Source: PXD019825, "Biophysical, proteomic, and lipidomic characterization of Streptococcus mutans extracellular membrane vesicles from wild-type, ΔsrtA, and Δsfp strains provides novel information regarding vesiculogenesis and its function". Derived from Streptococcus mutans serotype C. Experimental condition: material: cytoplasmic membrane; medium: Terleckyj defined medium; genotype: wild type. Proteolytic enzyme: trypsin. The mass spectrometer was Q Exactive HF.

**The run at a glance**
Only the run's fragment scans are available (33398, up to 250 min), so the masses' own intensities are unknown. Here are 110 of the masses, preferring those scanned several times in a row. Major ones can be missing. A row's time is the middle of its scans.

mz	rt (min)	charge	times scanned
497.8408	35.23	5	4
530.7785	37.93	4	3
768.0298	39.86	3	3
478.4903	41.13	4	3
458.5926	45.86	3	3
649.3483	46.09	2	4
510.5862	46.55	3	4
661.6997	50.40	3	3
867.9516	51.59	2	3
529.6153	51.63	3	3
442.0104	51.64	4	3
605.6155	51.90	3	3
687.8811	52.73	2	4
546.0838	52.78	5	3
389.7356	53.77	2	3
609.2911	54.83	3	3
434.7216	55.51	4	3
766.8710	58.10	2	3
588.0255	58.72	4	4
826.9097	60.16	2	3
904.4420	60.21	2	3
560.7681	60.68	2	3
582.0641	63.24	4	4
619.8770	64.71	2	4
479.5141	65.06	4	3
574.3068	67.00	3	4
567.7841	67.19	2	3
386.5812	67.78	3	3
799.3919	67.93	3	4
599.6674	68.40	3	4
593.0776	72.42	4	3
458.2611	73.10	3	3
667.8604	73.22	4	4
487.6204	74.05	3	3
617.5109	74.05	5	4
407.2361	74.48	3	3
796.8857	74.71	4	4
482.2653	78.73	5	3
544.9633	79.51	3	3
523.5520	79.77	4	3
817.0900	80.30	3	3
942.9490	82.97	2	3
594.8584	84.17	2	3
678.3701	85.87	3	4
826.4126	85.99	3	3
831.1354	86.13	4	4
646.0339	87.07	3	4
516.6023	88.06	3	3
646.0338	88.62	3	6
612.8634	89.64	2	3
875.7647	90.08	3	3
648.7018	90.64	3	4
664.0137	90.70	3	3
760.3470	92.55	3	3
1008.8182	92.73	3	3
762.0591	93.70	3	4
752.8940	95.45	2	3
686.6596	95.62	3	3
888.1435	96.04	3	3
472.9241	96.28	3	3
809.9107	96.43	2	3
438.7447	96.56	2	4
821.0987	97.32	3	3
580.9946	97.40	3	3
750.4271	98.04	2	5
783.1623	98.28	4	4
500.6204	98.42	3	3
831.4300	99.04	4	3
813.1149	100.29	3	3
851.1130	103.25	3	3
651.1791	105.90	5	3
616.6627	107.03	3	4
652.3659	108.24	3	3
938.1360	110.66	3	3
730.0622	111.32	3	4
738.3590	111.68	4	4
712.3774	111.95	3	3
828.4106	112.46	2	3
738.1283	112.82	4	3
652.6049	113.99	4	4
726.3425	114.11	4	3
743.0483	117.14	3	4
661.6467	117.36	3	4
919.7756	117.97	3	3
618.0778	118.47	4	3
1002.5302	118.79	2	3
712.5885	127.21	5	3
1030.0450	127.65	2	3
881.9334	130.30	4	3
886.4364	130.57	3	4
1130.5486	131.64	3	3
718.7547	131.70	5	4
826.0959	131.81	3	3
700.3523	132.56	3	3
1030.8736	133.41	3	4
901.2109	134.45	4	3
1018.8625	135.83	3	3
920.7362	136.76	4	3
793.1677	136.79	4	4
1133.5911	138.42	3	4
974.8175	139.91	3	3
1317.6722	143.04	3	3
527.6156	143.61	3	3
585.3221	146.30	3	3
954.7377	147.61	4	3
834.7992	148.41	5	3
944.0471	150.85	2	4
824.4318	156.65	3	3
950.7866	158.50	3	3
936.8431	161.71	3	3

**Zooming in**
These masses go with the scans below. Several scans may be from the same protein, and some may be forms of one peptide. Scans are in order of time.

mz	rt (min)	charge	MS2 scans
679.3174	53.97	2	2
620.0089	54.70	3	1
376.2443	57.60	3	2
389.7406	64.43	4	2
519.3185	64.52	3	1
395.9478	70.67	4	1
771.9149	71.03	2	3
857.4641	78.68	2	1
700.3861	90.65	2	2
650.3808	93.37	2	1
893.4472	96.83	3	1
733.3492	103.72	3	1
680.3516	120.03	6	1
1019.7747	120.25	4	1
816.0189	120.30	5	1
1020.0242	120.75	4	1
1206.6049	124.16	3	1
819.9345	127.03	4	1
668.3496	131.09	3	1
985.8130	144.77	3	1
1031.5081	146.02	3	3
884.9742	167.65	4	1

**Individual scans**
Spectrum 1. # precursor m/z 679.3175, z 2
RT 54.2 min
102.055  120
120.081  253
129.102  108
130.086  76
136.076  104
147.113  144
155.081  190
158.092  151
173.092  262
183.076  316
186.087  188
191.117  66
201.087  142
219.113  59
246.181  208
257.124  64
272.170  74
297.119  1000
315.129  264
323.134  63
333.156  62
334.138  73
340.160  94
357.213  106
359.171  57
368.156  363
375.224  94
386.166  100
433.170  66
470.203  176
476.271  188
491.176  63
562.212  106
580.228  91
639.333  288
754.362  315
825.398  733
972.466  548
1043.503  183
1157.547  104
Identified fragments:
  147.113 y1 +K
  246.181 y2 +V
  375.224 y3 +E
  476.271 y4 +T
  639.333 y5 +Y
  754.362 y6 +D
  825.398 y7 +A
  972.466 y8 +F
  1043.503 y9 +A
  1157.547 y10 +N
  201.087 b2 +EA
  315.129 b3 +N
  386.166 b4 +A
  129.102 y1-H2O
  130.086 y1-NH3
  357.213 y3-H2O
  183.076 b2-H2O
  297.119 b3-H2O
  368.156 b4-H2O
  102.055 a1
  173.092 a2
  158.092 int. AN-CO
  186.087 int. AN
  191.117 int. AF-CO
  219.113 int. AF
  257.124 int. ANA
  333.156 int. NAF
  334.138 int. FAD
  120.081 imm(F)
  136.076 imm(Y)
Proposed peptides:
  EANAFADYTEVK | confident

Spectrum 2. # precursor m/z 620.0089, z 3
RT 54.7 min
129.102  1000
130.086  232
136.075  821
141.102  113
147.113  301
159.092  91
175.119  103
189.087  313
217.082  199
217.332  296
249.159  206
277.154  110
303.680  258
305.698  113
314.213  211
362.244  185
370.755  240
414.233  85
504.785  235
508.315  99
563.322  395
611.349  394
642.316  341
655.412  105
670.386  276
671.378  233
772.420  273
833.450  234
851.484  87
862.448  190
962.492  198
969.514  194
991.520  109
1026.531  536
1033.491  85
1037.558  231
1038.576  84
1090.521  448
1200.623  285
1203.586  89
Identified fragments:
  147.113 y1 +K
  508.315 y4 +TFL
  671.378 y5 +Y
  772.420 y6 +T
  1033.491 y9 +GGM(ox)
  1090.521 y10 +G
  1203.586 y11 +I
  655.412 b6
  129.102 y1-H2O
  130.086 y1-NH3
  414.233 int. ADKV
  136.075 imm(Y)
Proposed peptides:
  KADKVLIGGGM(ox)TYTFLK | fairly confident

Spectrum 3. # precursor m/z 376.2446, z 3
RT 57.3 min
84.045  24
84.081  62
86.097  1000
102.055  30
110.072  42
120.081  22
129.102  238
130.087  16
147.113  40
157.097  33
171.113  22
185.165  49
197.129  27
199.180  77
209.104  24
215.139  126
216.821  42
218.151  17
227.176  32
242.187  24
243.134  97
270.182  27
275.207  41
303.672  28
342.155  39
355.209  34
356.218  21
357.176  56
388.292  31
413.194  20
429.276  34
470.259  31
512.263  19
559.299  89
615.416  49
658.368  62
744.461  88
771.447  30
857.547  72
Identified fragments:
  147.113 y1 +K
  275.207 y2 +K
  388.292 y3 +L
  615.416 y5 +NL
  744.461 y6 +E
  857.547 y7 +I
  429.276 y7²⁺
  171.113 b2 +IG
  270.182 b3 +V
  129.102 y1-H2O
  130.087 y1-NH3
  242.187 a3
  157.097 int. GV
  215.139 int. IE-CO
  243.134 int. IE
  357.176 int. IEN
  470.259 int. IENL
  84.045 imm(E-H2O)
  84.081 imm(K-NH3)
  86.097 imm(L/I)
  102.055 imm(E)
Proposed peptides:
  IGVIENLLKK | confident
Likely interfering peptide: ILELVGFHAK (3+, m/z 376.23): y2 218.151, b2 227.176, y3 355.209, b3 356.218, y5 559.299, y6 658.368, y7 771.447

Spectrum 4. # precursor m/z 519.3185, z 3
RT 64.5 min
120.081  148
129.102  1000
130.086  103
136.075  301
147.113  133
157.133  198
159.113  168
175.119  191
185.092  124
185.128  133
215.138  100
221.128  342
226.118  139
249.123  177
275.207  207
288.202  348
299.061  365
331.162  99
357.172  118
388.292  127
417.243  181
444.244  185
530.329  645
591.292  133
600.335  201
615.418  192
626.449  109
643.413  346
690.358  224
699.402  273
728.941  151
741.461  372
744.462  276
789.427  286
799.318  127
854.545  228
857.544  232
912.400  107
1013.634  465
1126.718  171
Compared with scan 3, this peptide measures about 429.22 Da heavier. The peaks in common include scan 3's y1, y2, y3, y5, y6 and y7. Shifted by that mass: that scan's b2 to 600.335 (b6 here), b3 to 699.402 (b7 here).
Identified fragments:
  147.113 y1 +K
  275.207 y2 +K
  388.292 y3 +L
  615.418 y5 +NL
  744.462 y6 +E
  857.544 y7 +I
  1013.634 y9 +GV
  1126.718 y10 +I
  728.941 y13²⁺ +SDK
  600.335 b6
  699.402 b7 +V
  129.102 y1-H2O
  130.086 y1-NH3
  159.113 a2
  331.162 int. SDK
  444.244 int. SDKI
Proposed peptides:
  VSDKIGVIENLLKK | confident

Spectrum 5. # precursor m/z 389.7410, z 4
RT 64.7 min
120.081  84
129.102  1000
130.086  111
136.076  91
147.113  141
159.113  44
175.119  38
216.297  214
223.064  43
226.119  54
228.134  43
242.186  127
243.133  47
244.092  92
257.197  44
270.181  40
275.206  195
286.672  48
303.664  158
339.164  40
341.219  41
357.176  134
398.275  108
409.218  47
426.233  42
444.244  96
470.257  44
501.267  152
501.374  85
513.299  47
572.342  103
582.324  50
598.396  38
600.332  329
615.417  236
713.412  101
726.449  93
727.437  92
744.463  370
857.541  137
The same neutral mass as scan 4, in a different charge state and at about the same time. Recurring here: that scan's b6, y1, y2, y5, y6 and y7.
Identified fragments:
  147.113 y1 +K
  275.206 y2 +K
  501.374 y4 +LL
  615.417 y5 +N
  744.463 y6 +E
  857.541 y7 +I
  600.332 b6
  129.102 y1-H2O
  130.086 y1-NH3
  257.197 y2-H2O
  598.396 y5-NH3
  726.449 y6-H2O
  727.437 y6-NH3
  582.324 b6-H2O
  159.113 a2
  572.342 a6
  270.181 int. IGV
  339.164 int. IEN-H2O
  341.219 int. NLL
  357.176 int. IEN
  398.275 int. KIGV
  444.244 int. SDKI
  470.257 int. IENL
Proposed peptides:
  VSDKIGVIENLLKK | confident

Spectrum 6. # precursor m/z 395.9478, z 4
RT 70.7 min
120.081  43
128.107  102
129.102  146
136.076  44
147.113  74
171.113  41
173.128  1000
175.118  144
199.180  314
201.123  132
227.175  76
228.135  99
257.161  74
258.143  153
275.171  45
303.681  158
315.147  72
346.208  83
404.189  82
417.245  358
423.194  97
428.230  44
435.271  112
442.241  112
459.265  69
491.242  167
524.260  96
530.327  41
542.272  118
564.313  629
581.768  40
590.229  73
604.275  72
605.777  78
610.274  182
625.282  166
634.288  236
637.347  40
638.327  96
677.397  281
Identified fragments:
  175.118 y1 +R
  459.265 y4 +NLG
  605.777 y13²⁺
  634.288 y14²⁺ +G
  201.123 b2 +SI
  442.241 y4-NH3
  625.282 y14-H2O²⁺
  173.128 a2
  228.135 int. IGG
Proposed peptides:
  SIIGGGDSAAAAINLGR and a calcium ion in place of two protons (+37.947 Da), position not fixed by the fragments | tentative

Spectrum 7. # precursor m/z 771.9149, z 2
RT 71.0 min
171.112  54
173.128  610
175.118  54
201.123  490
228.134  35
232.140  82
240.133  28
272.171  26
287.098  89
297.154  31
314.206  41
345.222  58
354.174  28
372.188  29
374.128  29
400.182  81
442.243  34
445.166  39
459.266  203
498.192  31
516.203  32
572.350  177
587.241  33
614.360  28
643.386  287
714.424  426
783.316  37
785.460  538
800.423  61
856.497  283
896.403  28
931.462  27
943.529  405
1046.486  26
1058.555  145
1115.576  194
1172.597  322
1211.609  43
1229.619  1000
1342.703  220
Identified fragments:
  175.118 y1 +R
  232.140 y2 +G
  345.222 y3 +L
  459.266 y4 +N
  572.350 y5 +I
  643.386 y6 +A
  714.424 y7 +A
  785.460 y8 +A
  856.497 y9 +A
  943.529 y10 +S
  1058.555 y11 +D
  1115.576 y12 +G
  1172.597 y13 +G
  1229.619 y14 +G
  1342.703 y15 +I
  201.123 b2 +SI
  314.206 b3 +I
  442.243 y4-NH3
  1211.609 y14-H2O
  173.128 a2
  171.112 int. IG
  228.134 int. IN
  287.098 int. GGGD
Proposed peptides:
  SIIGGGDSAAAAINLGR | confident

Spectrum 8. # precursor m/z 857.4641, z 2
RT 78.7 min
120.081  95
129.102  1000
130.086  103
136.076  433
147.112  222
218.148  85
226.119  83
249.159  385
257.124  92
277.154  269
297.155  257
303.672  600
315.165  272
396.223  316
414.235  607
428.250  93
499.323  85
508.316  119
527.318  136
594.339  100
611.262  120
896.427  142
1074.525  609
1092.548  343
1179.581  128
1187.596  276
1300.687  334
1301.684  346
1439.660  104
Identified fragments:
  147.112 y1 +K
  508.316 y4 +TFL
  1074.525 y10
  1187.596 y11 +I
  1300.687 y12 +L
  315.165 b3 +ADK
  414.235 b4 +V
  527.318 b5 +L
  129.102 y1-H2O
  130.086 y1-NH3
  297.155 b3-H2O
  396.223 b4-H2O
  499.323 a5
  120.081 imm(F)
  136.076 imm(Y)
  1301.684 y12 iso1
Proposed peptides:
  ADKVLIGGGMTYTFLK | fairly confident
Likely interfering peptide: IYMESPVTAIDYDAK (2+, m/z 858.41): y2 218.148, b2 277.154, y5 611.262, y8 896.427, y10 1092.548, y11 1179.581, y13 1439.660

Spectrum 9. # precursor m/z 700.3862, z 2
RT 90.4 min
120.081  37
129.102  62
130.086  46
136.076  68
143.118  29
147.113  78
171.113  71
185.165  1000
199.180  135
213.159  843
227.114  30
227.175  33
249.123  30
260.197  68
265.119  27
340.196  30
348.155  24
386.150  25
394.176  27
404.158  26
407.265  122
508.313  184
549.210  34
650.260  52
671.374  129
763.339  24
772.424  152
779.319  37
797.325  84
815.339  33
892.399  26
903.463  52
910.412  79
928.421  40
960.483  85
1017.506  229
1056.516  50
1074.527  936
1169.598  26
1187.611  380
Against scan 8, this peptide measures about 314.16 Da lighter. Shared peaks include that scan's y1, y4, y10 and y11. Shifted by that mass: scan 8's b5 to 213.159 (b2 here).
Identified fragments:
  147.113 y1 +K
  260.197 y2 +L
  407.265 y3 +F
  508.313 y4 +T
  671.374 y5 +Y
  772.424 y6 +T
  903.463 y7 +M
  960.483 y8 +G
  1017.506 y9 +G
  1074.527 y10 +G
  1187.611 y11 +I
  213.159 b2 +VL
  129.102 y1-H2O
  130.086 y1-NH3
  1056.516 y10-H2O
  1169.598 y11-H2O
  185.165 a2
  143.118 int. IG-CO
  171.113 int. IG
  199.180 int. LI-CO
  227.175 int. LI
  249.123 int. TF
  265.119 int. TY
  120.081 imm(F)
  136.076 imm(Y)
Proposed peptides:
  VLIGGGMTYTFLK | confident

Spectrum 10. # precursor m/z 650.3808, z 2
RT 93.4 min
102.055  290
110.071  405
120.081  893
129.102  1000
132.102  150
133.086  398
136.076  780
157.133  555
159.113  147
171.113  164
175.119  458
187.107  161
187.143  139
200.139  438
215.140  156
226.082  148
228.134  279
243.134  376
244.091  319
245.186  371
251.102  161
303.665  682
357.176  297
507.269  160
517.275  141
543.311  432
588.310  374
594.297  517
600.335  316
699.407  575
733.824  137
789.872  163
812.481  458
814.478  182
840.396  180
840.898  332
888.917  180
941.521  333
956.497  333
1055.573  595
Compared with scan 4, this peptide measures about 256.19 Da lighter. The peaks in common include that scan's b6 and b7. Shifted by that mass: scan 4's y3 to 132.102 (y1 here).
Identified fragments:
  132.102 y1 +L
  245.186 y2 +L
  187.107 b2 +VS
  543.311 b5 +DKI
  600.335 b6 +G
  699.407 b7 +V
  812.481 b8 +I
  941.521 b9 +E
  1055.573 b10 +N
  159.113 a2
  357.176 int. IEN
  102.055 imm(E)
Proposed peptides:
  VSDKIGVIENLL | confident

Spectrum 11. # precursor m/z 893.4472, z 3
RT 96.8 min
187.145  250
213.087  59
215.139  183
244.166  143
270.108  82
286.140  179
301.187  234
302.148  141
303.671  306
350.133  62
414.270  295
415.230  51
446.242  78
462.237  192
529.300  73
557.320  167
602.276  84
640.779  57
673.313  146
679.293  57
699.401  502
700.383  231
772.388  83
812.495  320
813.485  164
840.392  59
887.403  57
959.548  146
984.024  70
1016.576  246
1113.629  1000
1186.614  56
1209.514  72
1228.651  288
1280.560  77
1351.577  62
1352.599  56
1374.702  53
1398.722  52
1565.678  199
Identified fragments:
  244.166 y2 +PK
  301.187 y3 +G
  414.270 y4 +I
  529.300 y5 +D
  699.401 y7 +GL
  812.495 y8 +L
  959.548 y9 +F
  1016.576 y10 +G
  1113.629 y11 +P
  557.320 y11²⁺
  1228.651 y12 +D
  350.133 b3 +ADY
  679.293 b6 +TEV
  1209.514 b11
  1280.560 b12 +A
  640.779 b12²⁺
  1351.577 b13 +A
  1565.678 b15 +VD
  213.087 int. DP
  270.108 int. DPG
  286.140 int. AVD
  302.148 int. PGF
  415.230 int. PGFL
Proposed peptides:
  ADYTEVKDTEGAAVDPGFLGLDIGPK | confident

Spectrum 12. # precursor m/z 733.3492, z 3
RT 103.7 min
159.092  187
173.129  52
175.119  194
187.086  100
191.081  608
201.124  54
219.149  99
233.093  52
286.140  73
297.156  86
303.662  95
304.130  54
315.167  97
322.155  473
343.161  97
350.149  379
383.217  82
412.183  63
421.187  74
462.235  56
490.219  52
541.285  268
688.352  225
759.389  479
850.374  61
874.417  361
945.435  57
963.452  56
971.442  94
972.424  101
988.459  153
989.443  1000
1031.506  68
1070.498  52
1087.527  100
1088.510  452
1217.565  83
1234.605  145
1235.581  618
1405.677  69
Identified fragments:
  175.119 y1 +R
  383.217 y3 +AH
  541.285 y5 +GT
  688.352 y6 +F
  759.389 y7 +A
  874.417 y8 +D
  989.443 y9 +N(deam)
  1088.510 y10 +V
  1235.581 y11 +F
  1405.677 y13 +GI
  350.149 b2 +YW
  421.187 b3 +A
  850.374 b8
  963.452 b9 +I
  971.442 y9-H2O
  972.424 y9-NH3
  1070.498 y10-H2O
  1217.565 y11-H2O
  322.155 a2
  173.129 int. SL-CO
  201.124 int. SL
  286.140 int. LGD
  343.161 int. LGDG
  159.092 imm(W)
Proposed peptides:
  YWASLGDGIFVN(deam)DAFGTAHR | fairly confident

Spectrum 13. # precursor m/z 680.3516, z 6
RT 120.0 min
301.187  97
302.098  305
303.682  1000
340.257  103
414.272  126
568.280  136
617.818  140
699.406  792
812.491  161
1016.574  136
Identified fragments:
  301.187 y3 +GPK
  414.272 y4 +I
  699.406 y7 +GLD
  812.491 y8 +L
  1016.574 y10 +GF
  340.257 b3 +LIL
Proposed peptides:
  LILPVDSKEANAFADYTEVKDTEGAAVDPGFLGLDIGPK as its M+1 isotope | tentative
  LILPVDSKEAN(deam)AFADYTEVKDTEGAAVDPGFLGLDIGPK | doubtful
Deamidation and a 13C precursor both add about 1 Da.

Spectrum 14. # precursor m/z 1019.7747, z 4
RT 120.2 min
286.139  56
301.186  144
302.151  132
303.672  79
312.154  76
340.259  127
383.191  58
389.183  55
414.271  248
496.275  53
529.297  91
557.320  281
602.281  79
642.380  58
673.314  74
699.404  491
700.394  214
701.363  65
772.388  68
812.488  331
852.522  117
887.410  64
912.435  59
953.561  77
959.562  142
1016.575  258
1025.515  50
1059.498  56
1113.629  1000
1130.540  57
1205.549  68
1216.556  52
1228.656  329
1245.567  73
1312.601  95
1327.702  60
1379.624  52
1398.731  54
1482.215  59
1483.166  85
Relative to scan 11, this peptide measures about 1397.75 Da heavier. Recurring here: scan 11's y5, y7, y8, y9, y10, y11, y11²⁺ and y12.
Identified fragments:
  301.186 y3 +GPK
  414.271 y4 +I
  529.297 y5 +D
  642.380 y6 +L
  699.404 y7 +G
  812.488 y8 +L
  959.562 y9 +F
  1016.575 y10 +G
  1113.629 y11 +P
  557.320 y11²⁺
  1228.656 y12 +D
  340.259 b3 +LIL
  286.139 int. AVD
  302.151 int. PGF
  312.154 int. PVD
  383.191 int. AVDP
Proposed peptides:
  LILPVDSKEANAFADYTEVKDTEGAAVDPGFLGLDIGPK | fairly confident

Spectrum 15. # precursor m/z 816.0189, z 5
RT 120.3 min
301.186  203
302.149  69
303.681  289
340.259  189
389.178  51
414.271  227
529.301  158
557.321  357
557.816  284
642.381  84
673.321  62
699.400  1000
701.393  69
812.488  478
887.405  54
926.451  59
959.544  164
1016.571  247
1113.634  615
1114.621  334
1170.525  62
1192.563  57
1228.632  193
Same neutral mass as scan 14, at another charge and at about the same time. Shared peaks include scan 14's y5, y6, y7, y8, y9, y10, y11 and y11²⁺.
Identified fragments:
  301.186 y3 +GPK
  414.271 y4 +I
  529.301 y5 +D
  642.381 y6 +L
  699.400 y7 +G
  812.488 y8 +L
  959.544 y9 +F
  1016.571 y10 +G
  1113.634 y11 +P
  557.321 y11²⁺
  340.259 b3 +LIL
  302.149 int. PGF
Proposed peptides:
  LILPVDSKEANAFADYTEVKDTEGAAVDPGFLGLDIGPK | fairly confident

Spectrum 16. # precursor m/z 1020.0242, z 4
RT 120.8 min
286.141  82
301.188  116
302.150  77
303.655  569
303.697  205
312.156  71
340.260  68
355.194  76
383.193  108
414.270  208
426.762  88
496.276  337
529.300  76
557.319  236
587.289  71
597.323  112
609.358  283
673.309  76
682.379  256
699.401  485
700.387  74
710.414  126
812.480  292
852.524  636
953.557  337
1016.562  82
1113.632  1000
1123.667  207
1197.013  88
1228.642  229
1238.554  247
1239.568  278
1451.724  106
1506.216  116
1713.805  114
Identified fragments:
  301.188 y3 +GPK
  414.270 y4 +I
  529.300 y5 +D
  699.401 y7 +GL
  812.480 y8 +L
  1016.562 y10 +GF
  1113.632 y11 +P
  557.319 y11²⁺
  1228.642 y12 +D
  340.260 b3 +LIL
  682.379 y7-NH3
  286.141 int. AVD
  302.150 int. PGF
  312.156 int. PVD
  383.193 int. AVDP
Proposed peptides:
  LILPVDSKEANAFADYTEVKDTEGAAVDPGFLGLDIGPK as its M+1 isotope | tentative
  LILPVDSKEAN(deam)AFADYTEVKDTEGAAVDPGFLGLDIGPK | doubtful
Deamidation and a 13C precursor both add about 1 Da.

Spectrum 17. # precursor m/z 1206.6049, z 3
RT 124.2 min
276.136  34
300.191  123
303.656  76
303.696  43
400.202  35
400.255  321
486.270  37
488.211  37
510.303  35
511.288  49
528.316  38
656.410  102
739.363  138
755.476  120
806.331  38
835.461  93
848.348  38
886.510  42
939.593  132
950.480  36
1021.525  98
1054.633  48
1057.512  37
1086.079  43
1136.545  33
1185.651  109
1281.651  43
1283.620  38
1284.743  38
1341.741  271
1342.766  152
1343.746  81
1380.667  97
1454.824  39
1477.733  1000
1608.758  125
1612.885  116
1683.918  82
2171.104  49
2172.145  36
Identified fragments:
  400.255 y4
  528.316 y5 +Q
  656.410 y6 +K
  755.476 y7 +V
  939.593 y9 +AI
  1054.633 y10 +D
  1185.651 y11 +M
  1284.743 y12 +V
  1341.741 y13 +G
  1454.824 y14 +I
  1612.885 y16 +GT
  1683.918 y17 +A
  1086.079 y21²⁺
  300.191 b3 +TVV
  486.270 b4 +W
  1057.512 b10
  511.288 y5-NH3
  276.136 int. FQ
  488.211 int. FENP
Proposed peptides:
  TVVWNGPM(ox)GVFENPDFQAGTIGVMDAIVKQPGVK | fairly confident
Likely interfering peptide: VYGEDGGQMPPFDADALTDFIR (2+, m/z 1207.55): b8 806.331, y7 835.461, y9 1021.525, y11 1283.620, y12 1380.667, y13 1477.733

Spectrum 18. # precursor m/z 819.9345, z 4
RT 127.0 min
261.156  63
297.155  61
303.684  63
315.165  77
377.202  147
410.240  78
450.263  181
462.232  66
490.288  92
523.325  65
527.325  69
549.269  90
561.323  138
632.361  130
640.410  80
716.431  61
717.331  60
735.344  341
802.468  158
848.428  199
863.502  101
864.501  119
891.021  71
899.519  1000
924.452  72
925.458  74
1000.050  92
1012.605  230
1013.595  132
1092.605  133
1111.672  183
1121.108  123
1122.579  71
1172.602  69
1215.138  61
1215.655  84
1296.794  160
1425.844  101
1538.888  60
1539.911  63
Identified fragments:
  377.202 y3 +TEK
  490.288 y4 +L
  561.323 y5 +A
  632.361 y6 +A
  802.468 y8 +GL
  899.519 y9 +P
  450.263 y9²⁺
  1012.605 y10 +L
  1111.672 y11 +V
  1296.794 y13 +GK
  1425.844 y14 +E
  891.021 y17²⁺ +ELL
  1000.050 y19²⁺ +SM
  1092.605 y22²⁺ +GGA
  1121.108 y23²⁺ +G
  1215.138 y25²⁺ +ST
  315.165 b3 +ADK
  462.232 b4 +F
  549.269 b5 +S
  735.344 b6 +W
  848.428 b7 +I
  297.155 b3-H2O
  717.331 b6-H2O
  410.240 int. PGLAA
  523.325 int. PGLAAL
Proposed peptides:
  ADKFSWISTGGGASMELLEGKVLPGLAALTEK | confident

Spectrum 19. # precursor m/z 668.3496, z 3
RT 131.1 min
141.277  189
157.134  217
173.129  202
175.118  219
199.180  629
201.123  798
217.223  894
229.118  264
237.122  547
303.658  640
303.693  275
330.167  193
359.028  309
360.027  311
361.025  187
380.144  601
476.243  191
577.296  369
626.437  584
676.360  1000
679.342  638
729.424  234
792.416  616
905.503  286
Identified fragments:
  679.342 y6
  792.416 y7 +L
  905.503 y8 +L
  380.144 b3 +TYD
  237.122 a2
Proposed peptides:
  TYDLLTYDILLEQAGFK | fairly confident

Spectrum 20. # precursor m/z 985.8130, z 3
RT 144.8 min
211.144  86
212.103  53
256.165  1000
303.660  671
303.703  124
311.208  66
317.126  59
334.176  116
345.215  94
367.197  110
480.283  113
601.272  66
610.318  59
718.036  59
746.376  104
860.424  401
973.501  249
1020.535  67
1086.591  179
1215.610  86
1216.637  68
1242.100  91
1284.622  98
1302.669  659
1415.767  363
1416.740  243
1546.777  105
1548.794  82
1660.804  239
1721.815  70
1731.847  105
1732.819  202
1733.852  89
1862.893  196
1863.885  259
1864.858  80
Identified fragments: none
Proposed peptides: no peptide assigned
Several fragments fit a peptide of similar m/z: IAAMSTTESSIMANMISELINHELGYK (3+, m/z 985.48): b3 256.165, y3 367.197, y4 480.283, y7 860.424, y9 1086.591, y11 1302.669

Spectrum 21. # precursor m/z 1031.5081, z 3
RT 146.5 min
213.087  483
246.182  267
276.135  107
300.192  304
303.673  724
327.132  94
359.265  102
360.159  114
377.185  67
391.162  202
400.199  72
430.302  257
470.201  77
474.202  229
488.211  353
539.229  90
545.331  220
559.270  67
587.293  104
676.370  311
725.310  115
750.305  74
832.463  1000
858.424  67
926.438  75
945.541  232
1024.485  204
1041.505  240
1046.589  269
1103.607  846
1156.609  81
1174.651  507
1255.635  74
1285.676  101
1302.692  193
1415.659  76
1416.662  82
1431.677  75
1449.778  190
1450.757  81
Identified fragments:
  246.182 y2 +VK
  359.265 y3 +I
  430.302 y4 +A
  545.331 y5 +D
  676.370 y6 +M
  832.463 y8 +GV
  945.541 y9 +I
  1046.589 y10 +T
  1103.607 y11 +G
  1174.651 y12 +A
  1302.692 y13 +Q
  1449.778 y14 +F
  300.192 b3 +TVV
  1041.505 b10
  1431.677 b13 +FEN
  1285.676 y13-NH3
  1024.485 b10-NH3
  213.087 int. PD
  276.135 int. FQ
  327.132 int. NPD
  391.162 int. FEN
  400.199 int. VWN
  474.202 int. NPDF
  488.211 int. FENP
Proposed peptides:
  TVVWNGPMGVFENPDFQAGTIGVMDAIVK | confident

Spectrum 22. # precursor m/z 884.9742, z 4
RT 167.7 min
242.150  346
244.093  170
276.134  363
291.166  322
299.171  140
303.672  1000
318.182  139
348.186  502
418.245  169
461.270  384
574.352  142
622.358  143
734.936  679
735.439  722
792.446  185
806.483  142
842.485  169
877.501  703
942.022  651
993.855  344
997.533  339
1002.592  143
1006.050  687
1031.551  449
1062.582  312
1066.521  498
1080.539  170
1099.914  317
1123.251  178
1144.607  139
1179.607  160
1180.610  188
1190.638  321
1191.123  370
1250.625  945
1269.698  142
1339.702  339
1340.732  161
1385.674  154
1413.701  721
Identified fragments:
  291.166 y3 +GSK
  348.186 y4 +G
  461.270 y5 +L
  574.352 y6 +I
  1002.592 y10
  734.936 y14²⁺
  792.446 y15²⁺ +D
  877.501 y17²⁺ +AV
  942.022 y18²⁺ +E
  1006.050 y19²⁺ +Q
  1062.582 y20²⁺ +I
  242.150 b3 +AVA
  299.171 b4 +G
  1066.521 b10
  1179.607 b11 +I
  1250.625 b12 +A
  1413.701 b13 +Y
  997.533 y19-NH3²⁺
  244.093 int. NE
  276.134 int. AGF
  318.182 int. GFL
  735.439 y14²⁺ iso1
  1180.610 b11 iso1
Proposed peptides:
  AVAGFLLENEIAYIQEAVDNPVRPFIAILGGSK plus a sodium ion in place of a proton (+21.982 Da), site not determined | fairly confident

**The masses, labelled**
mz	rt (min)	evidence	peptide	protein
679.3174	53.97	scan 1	EANAFADYTEVK	pgk
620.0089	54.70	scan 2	KADKVLIGGGM(ox)TYTFLK	pgk
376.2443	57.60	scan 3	IGVIENLLKK	pgk
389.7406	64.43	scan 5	VSDKIGVIENLLKK	pgk
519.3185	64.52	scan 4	VSDKIGVIENLLKK	pgk
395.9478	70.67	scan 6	SIIGGGDSAAAAINLGR plus a calcium ion in place of two protons (+37.947 Da), site not determined (only a guess)	pgk, if the peptide is right
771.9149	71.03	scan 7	SIIGGGDSAAAAINLGR	pgk
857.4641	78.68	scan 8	ADKVLIGGGMTYTFLK	pgk
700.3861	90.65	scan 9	VLIGGGMTYTFLK	pgk
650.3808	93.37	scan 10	VSDKIGVIENLL	pgk
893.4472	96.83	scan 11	ADYTEVKDTEGAAVDPGFLGLDIGPK	pgk
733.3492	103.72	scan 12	YWASLGDGIFVN(deam)DAFGTAHR	pgk
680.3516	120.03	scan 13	LILPVDSKEANAFADYTEVKDTEGAAVDPGFLGLDIGPK as its M+1 isotope (uncertain)	pgk, if the peptide is right
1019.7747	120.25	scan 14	LILPVDSKEANAFADYTEVKDTEGAAVDPGFLGLDIGPK	pgk
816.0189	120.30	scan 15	LILPVDSKEANAFADYTEVKDTEGAAVDPGFLGLDIGPK	pgk
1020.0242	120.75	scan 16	LILPVDSKEANAFADYTEVKDTEGAAVDPGFLGLDIGPK as its M+1 isotope (only a guess)	pgk, if the peptide is right
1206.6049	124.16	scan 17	TVVWNGPM(ox)GVFENPDFQAGTIGVMDAIVKQPGVK	pgk
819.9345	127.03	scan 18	ADKFSWISTGGGASMELLEGKVLPGLAALTEK	pgk
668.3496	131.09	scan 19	TYDLLTYDILLEQAGFK	Class I SAM-dependent methyltransferase (A0AAX1K2L8)
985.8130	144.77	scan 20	unknown	-
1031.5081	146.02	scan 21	TVVWNGPMGVFENPDFQAGTIGVMDAIVK	pgk
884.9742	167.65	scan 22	AVAGFLLENEIAYIQEAVDNPVRPFIAILGGSK + a sodium ion in place of a proton (+21.982 Da) (site open)	pgk

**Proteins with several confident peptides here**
- Scans 1, 2, 3, 4, 5, 7, 8, 9, 10, 11, 12, 14, 15, 17, 18, 21 and 22: 15 peptides of Phosphoglycerate kinase (pgk, Q8DVV2). These scans cover residues 138-157, 172-234, 264-302 and 316-398 of its 398 residues. Scans 6, 13 and 16 may belong here too.